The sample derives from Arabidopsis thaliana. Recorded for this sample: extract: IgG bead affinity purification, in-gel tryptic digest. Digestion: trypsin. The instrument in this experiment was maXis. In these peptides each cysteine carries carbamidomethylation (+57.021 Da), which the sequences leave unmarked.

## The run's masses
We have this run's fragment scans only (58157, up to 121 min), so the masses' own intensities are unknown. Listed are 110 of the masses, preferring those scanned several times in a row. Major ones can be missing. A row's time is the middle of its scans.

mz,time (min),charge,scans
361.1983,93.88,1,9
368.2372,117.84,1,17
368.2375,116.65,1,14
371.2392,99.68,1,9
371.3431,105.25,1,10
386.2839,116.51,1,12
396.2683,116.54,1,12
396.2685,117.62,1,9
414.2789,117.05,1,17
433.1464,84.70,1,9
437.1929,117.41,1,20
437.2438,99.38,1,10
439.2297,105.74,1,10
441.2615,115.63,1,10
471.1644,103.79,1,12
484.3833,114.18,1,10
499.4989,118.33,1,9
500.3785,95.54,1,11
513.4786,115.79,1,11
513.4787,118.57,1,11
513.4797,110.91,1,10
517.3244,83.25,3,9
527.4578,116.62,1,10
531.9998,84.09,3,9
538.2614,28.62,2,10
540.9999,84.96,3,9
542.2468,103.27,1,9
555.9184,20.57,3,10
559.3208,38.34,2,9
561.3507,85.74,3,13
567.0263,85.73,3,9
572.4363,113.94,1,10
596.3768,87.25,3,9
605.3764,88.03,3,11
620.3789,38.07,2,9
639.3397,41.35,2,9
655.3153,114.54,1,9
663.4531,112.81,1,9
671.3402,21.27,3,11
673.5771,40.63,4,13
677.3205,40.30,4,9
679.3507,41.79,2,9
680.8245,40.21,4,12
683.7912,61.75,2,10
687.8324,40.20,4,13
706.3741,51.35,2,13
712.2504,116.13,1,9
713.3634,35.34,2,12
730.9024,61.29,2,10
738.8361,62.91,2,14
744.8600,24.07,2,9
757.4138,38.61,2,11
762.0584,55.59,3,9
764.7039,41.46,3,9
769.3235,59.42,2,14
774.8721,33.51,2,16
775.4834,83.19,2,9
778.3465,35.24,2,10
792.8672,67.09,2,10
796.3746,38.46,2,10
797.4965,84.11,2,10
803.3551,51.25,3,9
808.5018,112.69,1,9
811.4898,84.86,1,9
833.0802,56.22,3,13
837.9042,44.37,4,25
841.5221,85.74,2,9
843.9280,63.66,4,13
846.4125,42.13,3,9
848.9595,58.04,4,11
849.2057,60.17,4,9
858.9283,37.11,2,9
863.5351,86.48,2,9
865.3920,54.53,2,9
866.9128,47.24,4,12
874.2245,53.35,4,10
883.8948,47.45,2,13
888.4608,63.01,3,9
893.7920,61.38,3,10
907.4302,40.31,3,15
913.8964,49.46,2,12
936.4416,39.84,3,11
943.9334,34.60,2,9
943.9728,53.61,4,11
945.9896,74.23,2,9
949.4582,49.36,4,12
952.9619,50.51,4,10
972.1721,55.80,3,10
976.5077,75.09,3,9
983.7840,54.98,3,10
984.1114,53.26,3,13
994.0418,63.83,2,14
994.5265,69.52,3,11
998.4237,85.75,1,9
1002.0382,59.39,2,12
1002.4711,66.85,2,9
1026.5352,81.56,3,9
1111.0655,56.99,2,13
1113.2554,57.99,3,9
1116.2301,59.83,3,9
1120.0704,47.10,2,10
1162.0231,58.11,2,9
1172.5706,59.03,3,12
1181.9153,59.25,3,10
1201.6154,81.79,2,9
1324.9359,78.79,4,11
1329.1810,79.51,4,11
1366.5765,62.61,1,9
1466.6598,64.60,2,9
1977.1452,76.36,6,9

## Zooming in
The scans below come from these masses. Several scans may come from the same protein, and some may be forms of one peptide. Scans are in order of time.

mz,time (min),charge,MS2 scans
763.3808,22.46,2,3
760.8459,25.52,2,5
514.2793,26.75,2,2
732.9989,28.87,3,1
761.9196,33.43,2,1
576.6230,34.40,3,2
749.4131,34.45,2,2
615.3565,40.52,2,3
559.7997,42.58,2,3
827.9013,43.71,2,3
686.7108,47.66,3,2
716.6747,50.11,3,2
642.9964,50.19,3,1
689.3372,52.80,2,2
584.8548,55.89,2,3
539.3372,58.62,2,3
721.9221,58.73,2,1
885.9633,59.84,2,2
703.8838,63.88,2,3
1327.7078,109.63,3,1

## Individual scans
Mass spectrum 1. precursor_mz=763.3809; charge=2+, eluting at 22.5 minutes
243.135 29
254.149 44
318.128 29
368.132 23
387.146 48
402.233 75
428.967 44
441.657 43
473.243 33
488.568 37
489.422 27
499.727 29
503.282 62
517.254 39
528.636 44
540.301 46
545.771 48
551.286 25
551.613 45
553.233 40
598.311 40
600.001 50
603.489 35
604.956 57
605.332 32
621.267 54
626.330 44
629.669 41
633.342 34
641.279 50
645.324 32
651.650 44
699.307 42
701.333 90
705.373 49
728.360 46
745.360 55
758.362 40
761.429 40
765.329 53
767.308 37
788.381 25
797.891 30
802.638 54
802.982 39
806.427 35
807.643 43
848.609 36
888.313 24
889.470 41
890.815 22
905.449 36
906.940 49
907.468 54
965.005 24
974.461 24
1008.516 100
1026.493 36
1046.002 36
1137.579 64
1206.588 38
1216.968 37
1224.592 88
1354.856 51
Fragment assignments: 402.233 -> y4, 503.282 -> y5 +T, 705.373 -> y7 +TT, 806.427 -> y8 +T, 907.468 -> y9 +T, 1008.516 -> y10 +T, 1224.592 -> y12 +SE, 889.470 -> y9-H2O, 1206.588 -> y12-H2O, 318.128 -> int SET
Proposed sequence: TSLSETTTTTTPTGK
Estimated confidence: near certain

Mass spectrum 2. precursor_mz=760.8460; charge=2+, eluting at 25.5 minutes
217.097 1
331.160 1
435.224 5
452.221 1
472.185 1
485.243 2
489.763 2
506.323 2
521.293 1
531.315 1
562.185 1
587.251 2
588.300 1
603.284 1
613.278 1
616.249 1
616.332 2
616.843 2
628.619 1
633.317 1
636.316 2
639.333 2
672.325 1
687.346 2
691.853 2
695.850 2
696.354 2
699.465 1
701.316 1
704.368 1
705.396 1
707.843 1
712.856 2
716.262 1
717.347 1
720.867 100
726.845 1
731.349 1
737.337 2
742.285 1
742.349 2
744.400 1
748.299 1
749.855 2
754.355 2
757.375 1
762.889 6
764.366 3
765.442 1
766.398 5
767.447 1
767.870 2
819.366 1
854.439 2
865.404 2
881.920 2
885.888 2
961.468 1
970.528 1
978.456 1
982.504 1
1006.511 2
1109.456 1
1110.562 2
Fragment assignments: 452.221 -> b4
Proposed sequence: WAPPSSGGGGASGGGYR
Estimated confidence: toss-up

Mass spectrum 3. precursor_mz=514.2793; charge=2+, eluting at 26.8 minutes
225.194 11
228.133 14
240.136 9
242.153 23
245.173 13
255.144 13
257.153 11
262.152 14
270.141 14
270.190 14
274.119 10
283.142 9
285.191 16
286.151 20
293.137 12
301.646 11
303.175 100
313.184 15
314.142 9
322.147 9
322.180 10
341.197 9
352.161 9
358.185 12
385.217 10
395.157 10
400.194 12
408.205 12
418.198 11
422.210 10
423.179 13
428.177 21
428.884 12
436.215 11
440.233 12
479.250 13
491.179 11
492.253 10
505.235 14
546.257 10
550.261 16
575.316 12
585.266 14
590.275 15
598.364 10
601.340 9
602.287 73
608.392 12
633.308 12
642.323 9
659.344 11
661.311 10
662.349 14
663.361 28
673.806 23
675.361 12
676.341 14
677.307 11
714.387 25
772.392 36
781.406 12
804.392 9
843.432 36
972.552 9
Fragment assignments: 303.175 -> y2 +QR, 418.198 -> y3 +D, 505.235 -> y4 +S, 602.287 -> y5 +P, 301.646 -> y5++, 358.185 -> y6++ +L, 772.392 -> y7 +G, 843.432 -> y8 +A, 422.210 -> y8++, 313.184 -> b4, 286.151 -> y2-NH3, 400.194 -> y3-H2O, 585.266 -> y5-NH3, 293.137 -> y5-NH3++, 285.191 -> a4, 428.177 -> int PSDQ
Proposed sequence: ALAGLPSDQR
Estimated confidence: near certain

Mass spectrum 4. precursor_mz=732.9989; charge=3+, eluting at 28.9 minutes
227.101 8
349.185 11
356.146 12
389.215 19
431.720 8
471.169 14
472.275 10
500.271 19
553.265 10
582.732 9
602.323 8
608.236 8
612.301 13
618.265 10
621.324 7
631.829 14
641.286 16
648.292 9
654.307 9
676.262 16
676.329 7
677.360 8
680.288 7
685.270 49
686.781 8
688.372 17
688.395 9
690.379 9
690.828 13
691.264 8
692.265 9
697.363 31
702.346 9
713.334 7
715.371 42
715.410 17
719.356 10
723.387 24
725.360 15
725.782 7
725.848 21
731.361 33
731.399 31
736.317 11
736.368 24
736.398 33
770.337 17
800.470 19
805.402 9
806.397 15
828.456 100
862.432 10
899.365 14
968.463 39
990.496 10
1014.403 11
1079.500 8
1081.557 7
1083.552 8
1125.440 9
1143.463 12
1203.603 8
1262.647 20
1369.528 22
Fragment assignments: 641.286 -> y5, 770.337 -> y6 +E, 899.365 -> y7 +E, 1014.403 -> y8 +D, 1143.463 -> y9 +E, 1369.528 -> y11 +PE, 685.270 -> y11++, 715.371 -> b7, 828.456 -> b8 +I, 1125.440 -> y9-H2O, 676.262 -> y11-H2O++, 697.363 -> b7-H2O, 349.185 -> b7-H2O++, 356.146 -> int PEE, 471.169 -> int PEED
Proposed sequence: LRPSSSSIPEEDEEYTDSR
Estimated confidence: very likely
Probable co-eluting peptide: EVDEQM[Oxidation]INVQNK [z=2] - 389.215 -> y3, 602.323 -> y5, 715.410 -> y6, 990.496 -> y8

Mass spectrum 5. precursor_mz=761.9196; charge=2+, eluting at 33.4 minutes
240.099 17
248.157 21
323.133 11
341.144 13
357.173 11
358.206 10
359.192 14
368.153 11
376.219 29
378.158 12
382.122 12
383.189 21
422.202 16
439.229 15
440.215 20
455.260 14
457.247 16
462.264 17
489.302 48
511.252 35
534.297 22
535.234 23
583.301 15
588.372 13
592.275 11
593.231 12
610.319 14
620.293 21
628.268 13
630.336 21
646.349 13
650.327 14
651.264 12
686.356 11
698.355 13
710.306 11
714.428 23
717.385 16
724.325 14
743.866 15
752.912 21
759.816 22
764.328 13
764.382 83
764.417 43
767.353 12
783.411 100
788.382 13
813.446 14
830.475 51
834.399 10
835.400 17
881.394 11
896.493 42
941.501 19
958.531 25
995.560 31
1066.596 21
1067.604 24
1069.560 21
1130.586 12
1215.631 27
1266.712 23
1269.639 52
Fragment assignments: 686.356 -> y6, 783.411 -> y7 +P, 896.493 -> y8 +L, 995.560 -> y9 +V, 1266.712 -> y12 +TVA, 1066.596 -> b10, 240.099 -> b2-NH3, 341.144 -> b3-NH3, 439.229 -> b4-H2O, 440.215 -> b4-NH3, 511.252 -> b5-NH3, 610.319 -> b6-NH3, 752.912 -> prec-H2O++, 1067.604 -> b10 M+1
Proposed sequence: QQTVAVLPQTPGQR
Estimated confidence: near certain

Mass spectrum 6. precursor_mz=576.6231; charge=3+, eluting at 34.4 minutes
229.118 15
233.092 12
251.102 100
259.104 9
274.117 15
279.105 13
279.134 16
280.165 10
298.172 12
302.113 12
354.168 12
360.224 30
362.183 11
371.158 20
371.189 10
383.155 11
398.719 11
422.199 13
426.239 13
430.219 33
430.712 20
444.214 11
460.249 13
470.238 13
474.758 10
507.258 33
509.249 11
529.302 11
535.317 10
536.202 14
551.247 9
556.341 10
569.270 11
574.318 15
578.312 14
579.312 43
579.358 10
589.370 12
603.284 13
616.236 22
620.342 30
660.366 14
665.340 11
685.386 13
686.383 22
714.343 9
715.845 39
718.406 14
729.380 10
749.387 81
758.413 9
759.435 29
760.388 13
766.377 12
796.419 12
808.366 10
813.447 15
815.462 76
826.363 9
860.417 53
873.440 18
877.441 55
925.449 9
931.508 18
Fragment assignments: 589.370 -> y5, 718.406 -> y6 +E, 815.462 -> y7 +P, 715.845 -> y12++, 298.172 -> b3 +SPL, 280.165 -> b3-H2O
Proposed sequence: SPLGYEEHPEITVTR
Estimated confidence: very likely

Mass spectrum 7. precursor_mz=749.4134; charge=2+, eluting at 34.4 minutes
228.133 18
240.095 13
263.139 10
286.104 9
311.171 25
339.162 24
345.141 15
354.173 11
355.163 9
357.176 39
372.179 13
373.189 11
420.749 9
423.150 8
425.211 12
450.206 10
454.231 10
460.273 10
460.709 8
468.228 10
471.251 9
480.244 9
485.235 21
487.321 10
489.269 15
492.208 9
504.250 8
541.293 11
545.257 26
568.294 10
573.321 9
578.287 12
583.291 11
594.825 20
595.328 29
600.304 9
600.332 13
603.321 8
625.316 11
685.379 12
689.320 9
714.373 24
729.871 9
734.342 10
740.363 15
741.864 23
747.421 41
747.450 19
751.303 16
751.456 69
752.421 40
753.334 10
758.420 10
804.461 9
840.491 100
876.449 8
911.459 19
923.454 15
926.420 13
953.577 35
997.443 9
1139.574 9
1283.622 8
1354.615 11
Fragment assignments: 487.321 -> y5, 840.491 -> y8 +PQQ, 420.749 -> y8++, 953.577 -> y9 +L, 545.257 -> b5, 1139.574 -> b11
Proposed sequence: ISSEQLPQQAGIVK
Estimated confidence: very likely

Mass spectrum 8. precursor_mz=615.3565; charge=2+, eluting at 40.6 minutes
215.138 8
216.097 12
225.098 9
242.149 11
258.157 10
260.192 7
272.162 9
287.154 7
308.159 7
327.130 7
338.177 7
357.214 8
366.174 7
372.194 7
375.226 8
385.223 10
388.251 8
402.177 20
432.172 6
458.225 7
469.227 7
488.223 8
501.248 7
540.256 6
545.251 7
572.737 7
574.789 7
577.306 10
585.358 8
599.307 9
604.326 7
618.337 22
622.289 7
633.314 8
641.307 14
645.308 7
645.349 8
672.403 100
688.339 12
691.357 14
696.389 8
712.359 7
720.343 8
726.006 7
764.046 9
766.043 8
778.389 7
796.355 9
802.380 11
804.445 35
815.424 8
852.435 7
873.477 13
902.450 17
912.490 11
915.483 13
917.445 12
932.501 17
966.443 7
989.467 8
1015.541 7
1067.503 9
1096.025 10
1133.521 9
Fragment assignments: 260.192 -> y2 +LK, 388.251 -> y3 +Q, 604.326 -> y5 +SE, 691.357 -> y6 +S, 804.445 -> y7 +L, 932.501 -> y8 +Q, 915.483 -> y8-NH3, 696.389 -> b7-NH3
Proposed sequence: ALIQLSSEQLK
Estimated confidence: near certain

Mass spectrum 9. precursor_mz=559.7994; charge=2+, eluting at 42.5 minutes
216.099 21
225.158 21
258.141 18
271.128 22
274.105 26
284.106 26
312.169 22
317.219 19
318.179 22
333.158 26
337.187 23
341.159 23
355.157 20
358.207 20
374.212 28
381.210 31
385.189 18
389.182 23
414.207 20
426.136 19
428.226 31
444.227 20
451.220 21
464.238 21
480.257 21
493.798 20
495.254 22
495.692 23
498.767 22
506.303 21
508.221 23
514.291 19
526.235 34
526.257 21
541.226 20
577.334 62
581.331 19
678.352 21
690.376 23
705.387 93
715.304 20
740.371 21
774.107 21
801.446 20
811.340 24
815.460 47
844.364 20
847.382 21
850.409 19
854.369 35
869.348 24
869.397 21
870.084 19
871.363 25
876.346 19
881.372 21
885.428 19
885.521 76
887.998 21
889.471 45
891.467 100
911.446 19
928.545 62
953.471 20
Fragment assignments: 464.238 -> y4, 577.334 -> y5 +L, 705.387 -> y6 +Q, 891.467 -> y7 +W, 414.207 -> b3 +NLW
Proposed sequence: NLWQLTTSR
Estimated confidence: near certain

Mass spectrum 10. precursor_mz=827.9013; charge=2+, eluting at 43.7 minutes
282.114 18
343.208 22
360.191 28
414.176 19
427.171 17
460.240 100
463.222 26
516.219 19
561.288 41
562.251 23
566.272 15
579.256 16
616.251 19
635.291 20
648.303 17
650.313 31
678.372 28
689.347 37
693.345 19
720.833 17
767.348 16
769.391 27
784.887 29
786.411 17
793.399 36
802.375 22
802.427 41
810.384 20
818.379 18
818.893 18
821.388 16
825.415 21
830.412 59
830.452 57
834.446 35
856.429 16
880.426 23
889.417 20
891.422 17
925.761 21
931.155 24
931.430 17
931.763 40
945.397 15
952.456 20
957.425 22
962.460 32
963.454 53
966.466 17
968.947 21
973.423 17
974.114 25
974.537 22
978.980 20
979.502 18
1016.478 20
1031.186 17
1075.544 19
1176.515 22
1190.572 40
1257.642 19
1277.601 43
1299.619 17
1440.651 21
Fragment assignments: 460.240 -> y4, 561.288 -> y5 +T, 689.347 -> y6 +Q, 802.427 -> y7 +L, 962.460 -> y8 +C, 1075.544 -> y9 +L, 1190.572 -> y10 +D, 1277.601 -> y11 +S, 720.833 -> y12++ +Y, 693.345 -> b6, 966.466 -> b8 +CL, 360.191 -> b3-H2O, 562.251 -> b5-H2O, 818.893 -> prec-H2O++
Proposed sequence: LTYSDLCLQTPESK
Estimated confidence: near certain

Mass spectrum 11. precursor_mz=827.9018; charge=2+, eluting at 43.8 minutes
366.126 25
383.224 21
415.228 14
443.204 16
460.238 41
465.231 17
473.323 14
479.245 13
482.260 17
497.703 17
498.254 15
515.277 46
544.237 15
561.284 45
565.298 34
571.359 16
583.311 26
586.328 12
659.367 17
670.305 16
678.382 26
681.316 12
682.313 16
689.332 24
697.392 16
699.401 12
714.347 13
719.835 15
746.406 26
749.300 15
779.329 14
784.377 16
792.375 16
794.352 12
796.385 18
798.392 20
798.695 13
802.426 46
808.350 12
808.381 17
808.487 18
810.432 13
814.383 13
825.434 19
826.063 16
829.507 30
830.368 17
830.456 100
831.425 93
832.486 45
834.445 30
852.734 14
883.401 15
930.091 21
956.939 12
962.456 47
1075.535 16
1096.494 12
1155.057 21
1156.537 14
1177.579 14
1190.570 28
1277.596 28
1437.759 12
Same precursor as scan 10 and at about the same time. Recurring here: scan 10's y4, y5, y7, y8, y9, y10 and y11.
Fragment assignments: 460.238 -> y4, 561.284 -> y5 +T, 802.426 -> y7 +LQ, 962.456 -> y8 +C, 1075.535 -> y9 +L, 1190.570 -> y10 +D, 1277.596 -> y11 +S, 465.231 -> b4
Proposed sequence: LTYSDLCLQTPESK
Estimated confidence: near certain

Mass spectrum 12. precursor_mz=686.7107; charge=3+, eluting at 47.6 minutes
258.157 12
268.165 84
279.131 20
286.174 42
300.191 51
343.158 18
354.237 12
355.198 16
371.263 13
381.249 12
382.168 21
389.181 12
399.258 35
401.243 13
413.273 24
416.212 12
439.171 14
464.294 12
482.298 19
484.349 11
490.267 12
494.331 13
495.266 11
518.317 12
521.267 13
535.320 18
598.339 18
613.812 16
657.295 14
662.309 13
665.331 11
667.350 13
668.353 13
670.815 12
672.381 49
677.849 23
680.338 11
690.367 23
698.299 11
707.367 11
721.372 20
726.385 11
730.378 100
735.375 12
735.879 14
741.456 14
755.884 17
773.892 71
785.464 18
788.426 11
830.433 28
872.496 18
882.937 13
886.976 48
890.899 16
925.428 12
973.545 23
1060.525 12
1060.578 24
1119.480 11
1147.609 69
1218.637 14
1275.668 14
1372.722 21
Fragment assignments: 535.320 -> y4, 268.165 -> y4++, 672.381 -> y5 +H, 785.464 -> y6 +I, 872.496 -> y7 +S, 973.545 -> y8 +T, 1060.578 -> y9 +S, 1147.609 -> y10 +S, 1218.637 -> y11 +A, 1275.668 -> y12 +G, 1372.722 -> y13 +P, 730.378 -> y14++ +S, 773.892 -> y15++ +S, 830.433 -> y16++ +L, 886.976 -> y17++ +L, 286.174 -> b3 +VSV, 399.258 -> b4 +L, 677.849 -> y13-H2O++, 721.372 -> y14-H2O++, 381.249 -> b4-H2O, 494.331 -> b5-H2O, 371.263 -> a4, 300.191 -> int SVL, 413.273 -> int SVLL
Proposed sequence: VSVLLSSPGASSTSIHQFLK
Estimated confidence: near certain

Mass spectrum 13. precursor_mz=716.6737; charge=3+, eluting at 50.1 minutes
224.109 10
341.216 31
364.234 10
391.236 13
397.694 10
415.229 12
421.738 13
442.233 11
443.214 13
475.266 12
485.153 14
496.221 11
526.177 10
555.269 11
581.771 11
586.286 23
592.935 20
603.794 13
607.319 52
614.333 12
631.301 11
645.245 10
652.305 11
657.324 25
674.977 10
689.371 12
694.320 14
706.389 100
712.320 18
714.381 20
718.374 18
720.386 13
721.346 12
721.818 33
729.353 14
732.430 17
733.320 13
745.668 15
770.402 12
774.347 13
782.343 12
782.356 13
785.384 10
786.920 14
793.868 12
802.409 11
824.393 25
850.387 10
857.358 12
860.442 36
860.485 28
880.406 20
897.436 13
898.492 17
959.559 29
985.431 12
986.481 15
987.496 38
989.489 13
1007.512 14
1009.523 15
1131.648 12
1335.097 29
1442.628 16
Fragment assignments: 586.286 -> y4, 657.324 -> y5 +A, 770.402 -> y6 +L, 986.481 -> y8 +SE, 1442.628 -> y12, 721.818 -> y12++, 364.234 -> b3 +HIL, 607.319 -> b5 +EN, 706.389 -> b6 +V, 581.771 -> b10++, 475.266 -> b4-H2O
Proposed sequence: HILENVPDDESELAYFEK
Estimated confidence: very likely

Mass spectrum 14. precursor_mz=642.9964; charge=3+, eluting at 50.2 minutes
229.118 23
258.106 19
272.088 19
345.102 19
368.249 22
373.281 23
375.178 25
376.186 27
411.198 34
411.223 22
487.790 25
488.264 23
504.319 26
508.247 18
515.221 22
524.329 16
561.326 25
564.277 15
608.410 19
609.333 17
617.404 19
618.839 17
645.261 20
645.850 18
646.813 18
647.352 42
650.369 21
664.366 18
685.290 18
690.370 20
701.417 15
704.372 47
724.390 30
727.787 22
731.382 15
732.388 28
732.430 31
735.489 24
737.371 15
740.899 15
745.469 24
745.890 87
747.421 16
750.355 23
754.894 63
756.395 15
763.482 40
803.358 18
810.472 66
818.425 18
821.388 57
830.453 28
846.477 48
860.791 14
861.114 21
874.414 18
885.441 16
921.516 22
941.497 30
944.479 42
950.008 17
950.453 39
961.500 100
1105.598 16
Fragment assignments: 373.281 -> y3 +ILK, 701.417 -> y6 +AQE, 830.453 -> y7 +E, 1105.598 -> y9 +FQ, 508.247 -> b4, 750.355 -> b6 +NQ, 821.388 -> b7 +A, 411.198 -> b7++, 941.497 -> y8-NH3, 950.453 -> b8-H2O
Proposed sequence: HEQLNQAFQEAQEILK picked at isotope +1
Estimated confidence: likely

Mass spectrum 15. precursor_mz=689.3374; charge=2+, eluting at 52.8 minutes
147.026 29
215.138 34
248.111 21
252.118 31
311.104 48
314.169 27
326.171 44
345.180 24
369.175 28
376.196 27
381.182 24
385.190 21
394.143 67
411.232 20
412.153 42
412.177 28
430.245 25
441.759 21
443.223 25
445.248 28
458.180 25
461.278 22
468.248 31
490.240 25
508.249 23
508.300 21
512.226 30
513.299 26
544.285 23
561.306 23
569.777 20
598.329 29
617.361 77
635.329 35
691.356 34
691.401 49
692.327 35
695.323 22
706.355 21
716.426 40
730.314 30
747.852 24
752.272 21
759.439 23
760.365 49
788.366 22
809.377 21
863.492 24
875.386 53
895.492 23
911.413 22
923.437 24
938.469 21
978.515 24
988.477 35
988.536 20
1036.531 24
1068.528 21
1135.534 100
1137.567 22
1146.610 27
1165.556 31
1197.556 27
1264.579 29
Fragment assignments: 430.245 -> y3 +PWK, 544.285 -> y5 +GG, 760.365 -> y7 +TD, 875.386 -> y8 +D, 988.477 -> y9 +L, 1135.534 -> y10 +F, 1264.579 -> y11 +E, 215.138 -> a2
Proposed sequence: IEFLDTDGGPWK
Estimated confidence: near certain

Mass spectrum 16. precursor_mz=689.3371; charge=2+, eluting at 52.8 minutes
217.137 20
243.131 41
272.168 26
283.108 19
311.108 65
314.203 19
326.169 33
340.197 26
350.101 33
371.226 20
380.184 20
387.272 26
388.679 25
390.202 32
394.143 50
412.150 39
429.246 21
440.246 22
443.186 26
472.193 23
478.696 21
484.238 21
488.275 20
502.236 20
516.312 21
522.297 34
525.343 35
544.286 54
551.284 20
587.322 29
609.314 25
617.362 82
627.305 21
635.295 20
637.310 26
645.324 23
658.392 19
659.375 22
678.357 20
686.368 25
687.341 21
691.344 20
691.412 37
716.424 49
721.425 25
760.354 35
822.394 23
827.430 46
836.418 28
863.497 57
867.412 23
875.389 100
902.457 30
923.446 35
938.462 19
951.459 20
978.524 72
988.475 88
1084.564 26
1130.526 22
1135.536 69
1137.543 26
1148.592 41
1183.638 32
Same precursor as scan 15 and at about the same time. The peaks in common include scan 15's y5, y7, y8, y9 and y10.
Fragment assignments: 544.286 -> y5, 760.354 -> y7 +TD, 875.389 -> y8 +D, 988.475 -> y9 +L, 1135.536 -> y10 +F, 243.131 -> b2 +IE, 390.202 -> b3 +F
Proposed sequence: IEFLDTDGGPWK
Estimated confidence: very likely

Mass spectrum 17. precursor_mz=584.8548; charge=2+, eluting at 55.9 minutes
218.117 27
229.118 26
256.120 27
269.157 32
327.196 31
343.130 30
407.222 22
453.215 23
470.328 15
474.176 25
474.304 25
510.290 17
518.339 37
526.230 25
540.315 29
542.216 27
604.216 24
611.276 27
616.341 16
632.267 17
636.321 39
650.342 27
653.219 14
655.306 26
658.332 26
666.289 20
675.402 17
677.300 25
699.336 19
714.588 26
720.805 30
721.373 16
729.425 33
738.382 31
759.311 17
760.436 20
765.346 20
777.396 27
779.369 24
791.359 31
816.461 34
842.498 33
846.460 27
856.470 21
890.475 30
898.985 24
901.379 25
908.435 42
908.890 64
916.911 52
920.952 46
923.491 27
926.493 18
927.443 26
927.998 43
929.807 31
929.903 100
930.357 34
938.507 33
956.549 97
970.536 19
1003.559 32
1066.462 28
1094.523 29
Fragment assignments: 616.341 -> y5, 729.425 -> y6 +L, 842.498 -> y7 +L, 956.549 -> y8 +N, 327.196 -> b3 +VIN
Proposed sequence: VINLLQAIER
Estimated confidence: very likely

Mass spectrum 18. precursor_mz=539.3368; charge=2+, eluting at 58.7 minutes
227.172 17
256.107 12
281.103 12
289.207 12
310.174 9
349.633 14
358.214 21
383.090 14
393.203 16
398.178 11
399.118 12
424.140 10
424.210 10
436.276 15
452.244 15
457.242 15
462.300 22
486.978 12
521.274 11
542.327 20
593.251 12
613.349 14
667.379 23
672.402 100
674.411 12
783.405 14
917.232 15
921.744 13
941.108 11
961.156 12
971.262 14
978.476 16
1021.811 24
Fragment assignments: 310.174 -> y2 +YK, 457.242 -> y3 +F, 667.379 -> y5 +PI, 227.172 -> b2 +LI
Proposed sequence: LIAIPIFYK
Estimated confidence: toss-up
Other candidates: IIAIPIFYK - toss-up
The I/L forms fit the peaks equally well.

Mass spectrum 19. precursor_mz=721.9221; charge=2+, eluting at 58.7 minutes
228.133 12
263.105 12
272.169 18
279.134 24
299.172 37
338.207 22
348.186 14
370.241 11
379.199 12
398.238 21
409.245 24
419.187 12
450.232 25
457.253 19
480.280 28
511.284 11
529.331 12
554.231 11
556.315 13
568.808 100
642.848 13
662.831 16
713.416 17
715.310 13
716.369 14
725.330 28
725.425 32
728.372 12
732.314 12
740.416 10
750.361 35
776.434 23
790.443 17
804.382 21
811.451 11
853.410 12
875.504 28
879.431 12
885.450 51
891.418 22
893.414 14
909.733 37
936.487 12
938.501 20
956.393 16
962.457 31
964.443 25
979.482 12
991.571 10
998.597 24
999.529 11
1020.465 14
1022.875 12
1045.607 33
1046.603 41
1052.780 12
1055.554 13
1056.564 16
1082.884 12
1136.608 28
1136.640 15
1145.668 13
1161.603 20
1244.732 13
Fragment assignments: 379.199 -> y3 +TMK, 450.232 -> y4 +A, 776.434 -> y7 +NLV, 875.504 -> y8 +V, 1045.607 -> y10 +GL, 299.172 -> b3 +AQV, 398.238 -> b4 +V, 370.241 -> a4, 713.416 -> prec-NH3++, 1046.603 -> y10 M+1
Proposed sequence: AQVVGLVNLVATMK
Estimated confidence: very likely

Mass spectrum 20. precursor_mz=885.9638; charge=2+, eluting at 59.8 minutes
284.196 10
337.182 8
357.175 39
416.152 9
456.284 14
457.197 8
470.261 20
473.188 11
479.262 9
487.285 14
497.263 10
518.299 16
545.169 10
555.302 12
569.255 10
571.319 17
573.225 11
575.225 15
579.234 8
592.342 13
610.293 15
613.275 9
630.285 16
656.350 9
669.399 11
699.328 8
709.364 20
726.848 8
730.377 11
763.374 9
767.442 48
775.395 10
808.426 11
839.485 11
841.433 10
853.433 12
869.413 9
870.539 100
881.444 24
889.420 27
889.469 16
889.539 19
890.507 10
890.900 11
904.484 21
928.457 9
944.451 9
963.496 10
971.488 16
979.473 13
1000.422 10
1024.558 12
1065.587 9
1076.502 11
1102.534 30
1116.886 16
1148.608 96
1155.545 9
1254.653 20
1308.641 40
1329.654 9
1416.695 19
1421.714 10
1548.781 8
Fragment assignments: 610.293 -> y5, 709.364 -> y6 +V, 808.426 -> y7 +V, 971.488 -> y8 +Y, 1102.534 -> y9 +M, 1329.654 -> y11 +NI, 1416.695 -> y12 +S, 284.196 -> b3 +AVI, 669.399 -> b7, 963.496 -> b9 +MY, 841.433 -> y15-H2O++
Proposed sequence: AVIASNIMYVVGQYSR
Estimated confidence: very likely

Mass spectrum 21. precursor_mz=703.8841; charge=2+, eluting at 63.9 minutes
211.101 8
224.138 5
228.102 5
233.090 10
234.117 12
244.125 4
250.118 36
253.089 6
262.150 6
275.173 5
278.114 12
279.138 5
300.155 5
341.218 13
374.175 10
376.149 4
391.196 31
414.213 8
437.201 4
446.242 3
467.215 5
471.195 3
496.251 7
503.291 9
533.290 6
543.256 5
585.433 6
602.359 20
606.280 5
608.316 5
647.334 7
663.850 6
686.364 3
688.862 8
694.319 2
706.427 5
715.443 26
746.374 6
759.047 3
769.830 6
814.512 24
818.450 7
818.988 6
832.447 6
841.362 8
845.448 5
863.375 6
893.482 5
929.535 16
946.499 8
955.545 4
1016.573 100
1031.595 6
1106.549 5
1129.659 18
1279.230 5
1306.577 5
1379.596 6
Fragment assignments: 262.150 -> y2 +SR, 503.291 -> y4 +QL, 602.359 -> y5 +V, 715.443 -> y6 +I, 814.512 -> y7 +V, 929.535 -> y8 +D, 1016.573 -> y9 +S, 1129.659 -> y10 +I, 278.114 -> b2 +NY, 391.196 -> b3 +I, 374.175 -> b3-NH3, 250.118 -> a2, 341.218 -> int IVQ
Proposed sequence: NYISDVIVQLSR
Estimated confidence: near certain

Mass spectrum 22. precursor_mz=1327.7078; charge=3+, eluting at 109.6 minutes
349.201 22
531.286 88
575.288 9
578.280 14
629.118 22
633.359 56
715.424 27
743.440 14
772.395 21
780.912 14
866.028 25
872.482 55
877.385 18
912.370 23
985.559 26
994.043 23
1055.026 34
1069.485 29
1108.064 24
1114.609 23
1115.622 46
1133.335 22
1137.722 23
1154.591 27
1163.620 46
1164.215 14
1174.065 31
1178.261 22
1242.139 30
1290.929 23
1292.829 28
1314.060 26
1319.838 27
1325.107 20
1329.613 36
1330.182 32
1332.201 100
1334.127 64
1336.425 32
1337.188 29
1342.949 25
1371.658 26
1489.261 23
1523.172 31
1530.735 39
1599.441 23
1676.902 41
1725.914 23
Fragment assignments: 531.286 -> y4, 743.440 -> y6 +IV, 872.482 -> y7 +E, 985.559 -> y8 +I, 1114.609 -> y9 +E, 633.359 -> b6
Proposed sequence: TSAFIIPTSSCLVELIEYPFLVVSLSEIEIVNLER
Estimated confidence: toss-up

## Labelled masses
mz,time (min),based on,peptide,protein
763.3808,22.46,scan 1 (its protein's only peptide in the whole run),TSLSETTTTTTPTGK,At5g16730 (rests on one peptide)
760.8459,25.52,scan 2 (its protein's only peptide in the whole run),WAPPSSGGGGASGGGYR (uncertain),"RH11, if the peptide is right (rests on one peptide)"
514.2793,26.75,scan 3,ALAGLPSDQR,Syndetin (A0A178VVF6)
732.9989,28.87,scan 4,LRPSSSSIPEEDEEYTDSR,CRWN2
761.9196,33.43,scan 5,QQTVAVLPQTPGQR,CRWN2
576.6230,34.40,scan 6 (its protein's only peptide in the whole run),SPLGYEEHPEITVTR,SMC2-1 (rests on one peptide)
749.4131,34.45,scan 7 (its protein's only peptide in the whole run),ISSEQLPQQAGIVK,At1g63210 (rests on one peptide)
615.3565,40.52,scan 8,ALIQLSSEQLK,XPO1B
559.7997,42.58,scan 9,NLWQLTTSR,Syndetin (A0A178VVF6)
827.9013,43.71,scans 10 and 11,LTYSDLCLQTPESK,Syndetin (A0A178VVF6)
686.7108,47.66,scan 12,VSVLLSSPGASSTSIHQFLK,Syndetin (A0A178VVF6)
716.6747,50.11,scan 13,HILENVPDDESELAYFEK,Syndetin (A0A178VVF6)
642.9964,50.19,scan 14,HEQLNQAFQEAQEILK picked at isotope +1 (uncertain),"CRWN2, if the peptide is right"
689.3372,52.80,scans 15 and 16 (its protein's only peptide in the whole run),IEFLDTDGGPWK,GMII (rests on one peptide)
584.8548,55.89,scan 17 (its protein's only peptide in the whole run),VINLLQAIER,SMC6B (rests on one peptide)
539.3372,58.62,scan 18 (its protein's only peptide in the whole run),LIAIPIFYK (I or L uncertain),ADP-ribosyl cyclase/cyclic ADP-ribose hydrolase (A0A5S9X0S3) (rests on one peptide)
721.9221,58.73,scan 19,AQVVGLVNLVATMK,Syndetin (A0A178VVF6)
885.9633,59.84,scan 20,AVIASNIMYVVGQYSR,XPO1B
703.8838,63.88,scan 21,NYISDVIVQLSR,XPO1B
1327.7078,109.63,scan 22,TSAFIIPTSSCLVELIEYPFLVVSLSEIEIVNLER (uncertain),"SPT16, if the peptide is right"

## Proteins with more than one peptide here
- Scans 3, 9, 10, 11, 12, 13 and 19: 6 peptides of Syndetin (At2g27900, A0A178VVF6). These scans cover residues 100-109, 149-166, 383-396, 526-554 and 1092-1105 of its 1124 residues.
- Scans 4 and 5: 2 peptides of Protein CROWDED NUCLEI 2 (CRWN2, Q9SAF6). These scans cover residues 882-900 and 983-996 of its 1128 residues. Scan 14 may belong here too.
- Scans 8, 20 and 21: 3 peptides of Protein EXPORTIN 1B (XPO1B, F4IZR5). These scans cover residues 95-106, 542-557 and 866-876 of its 1076 residues.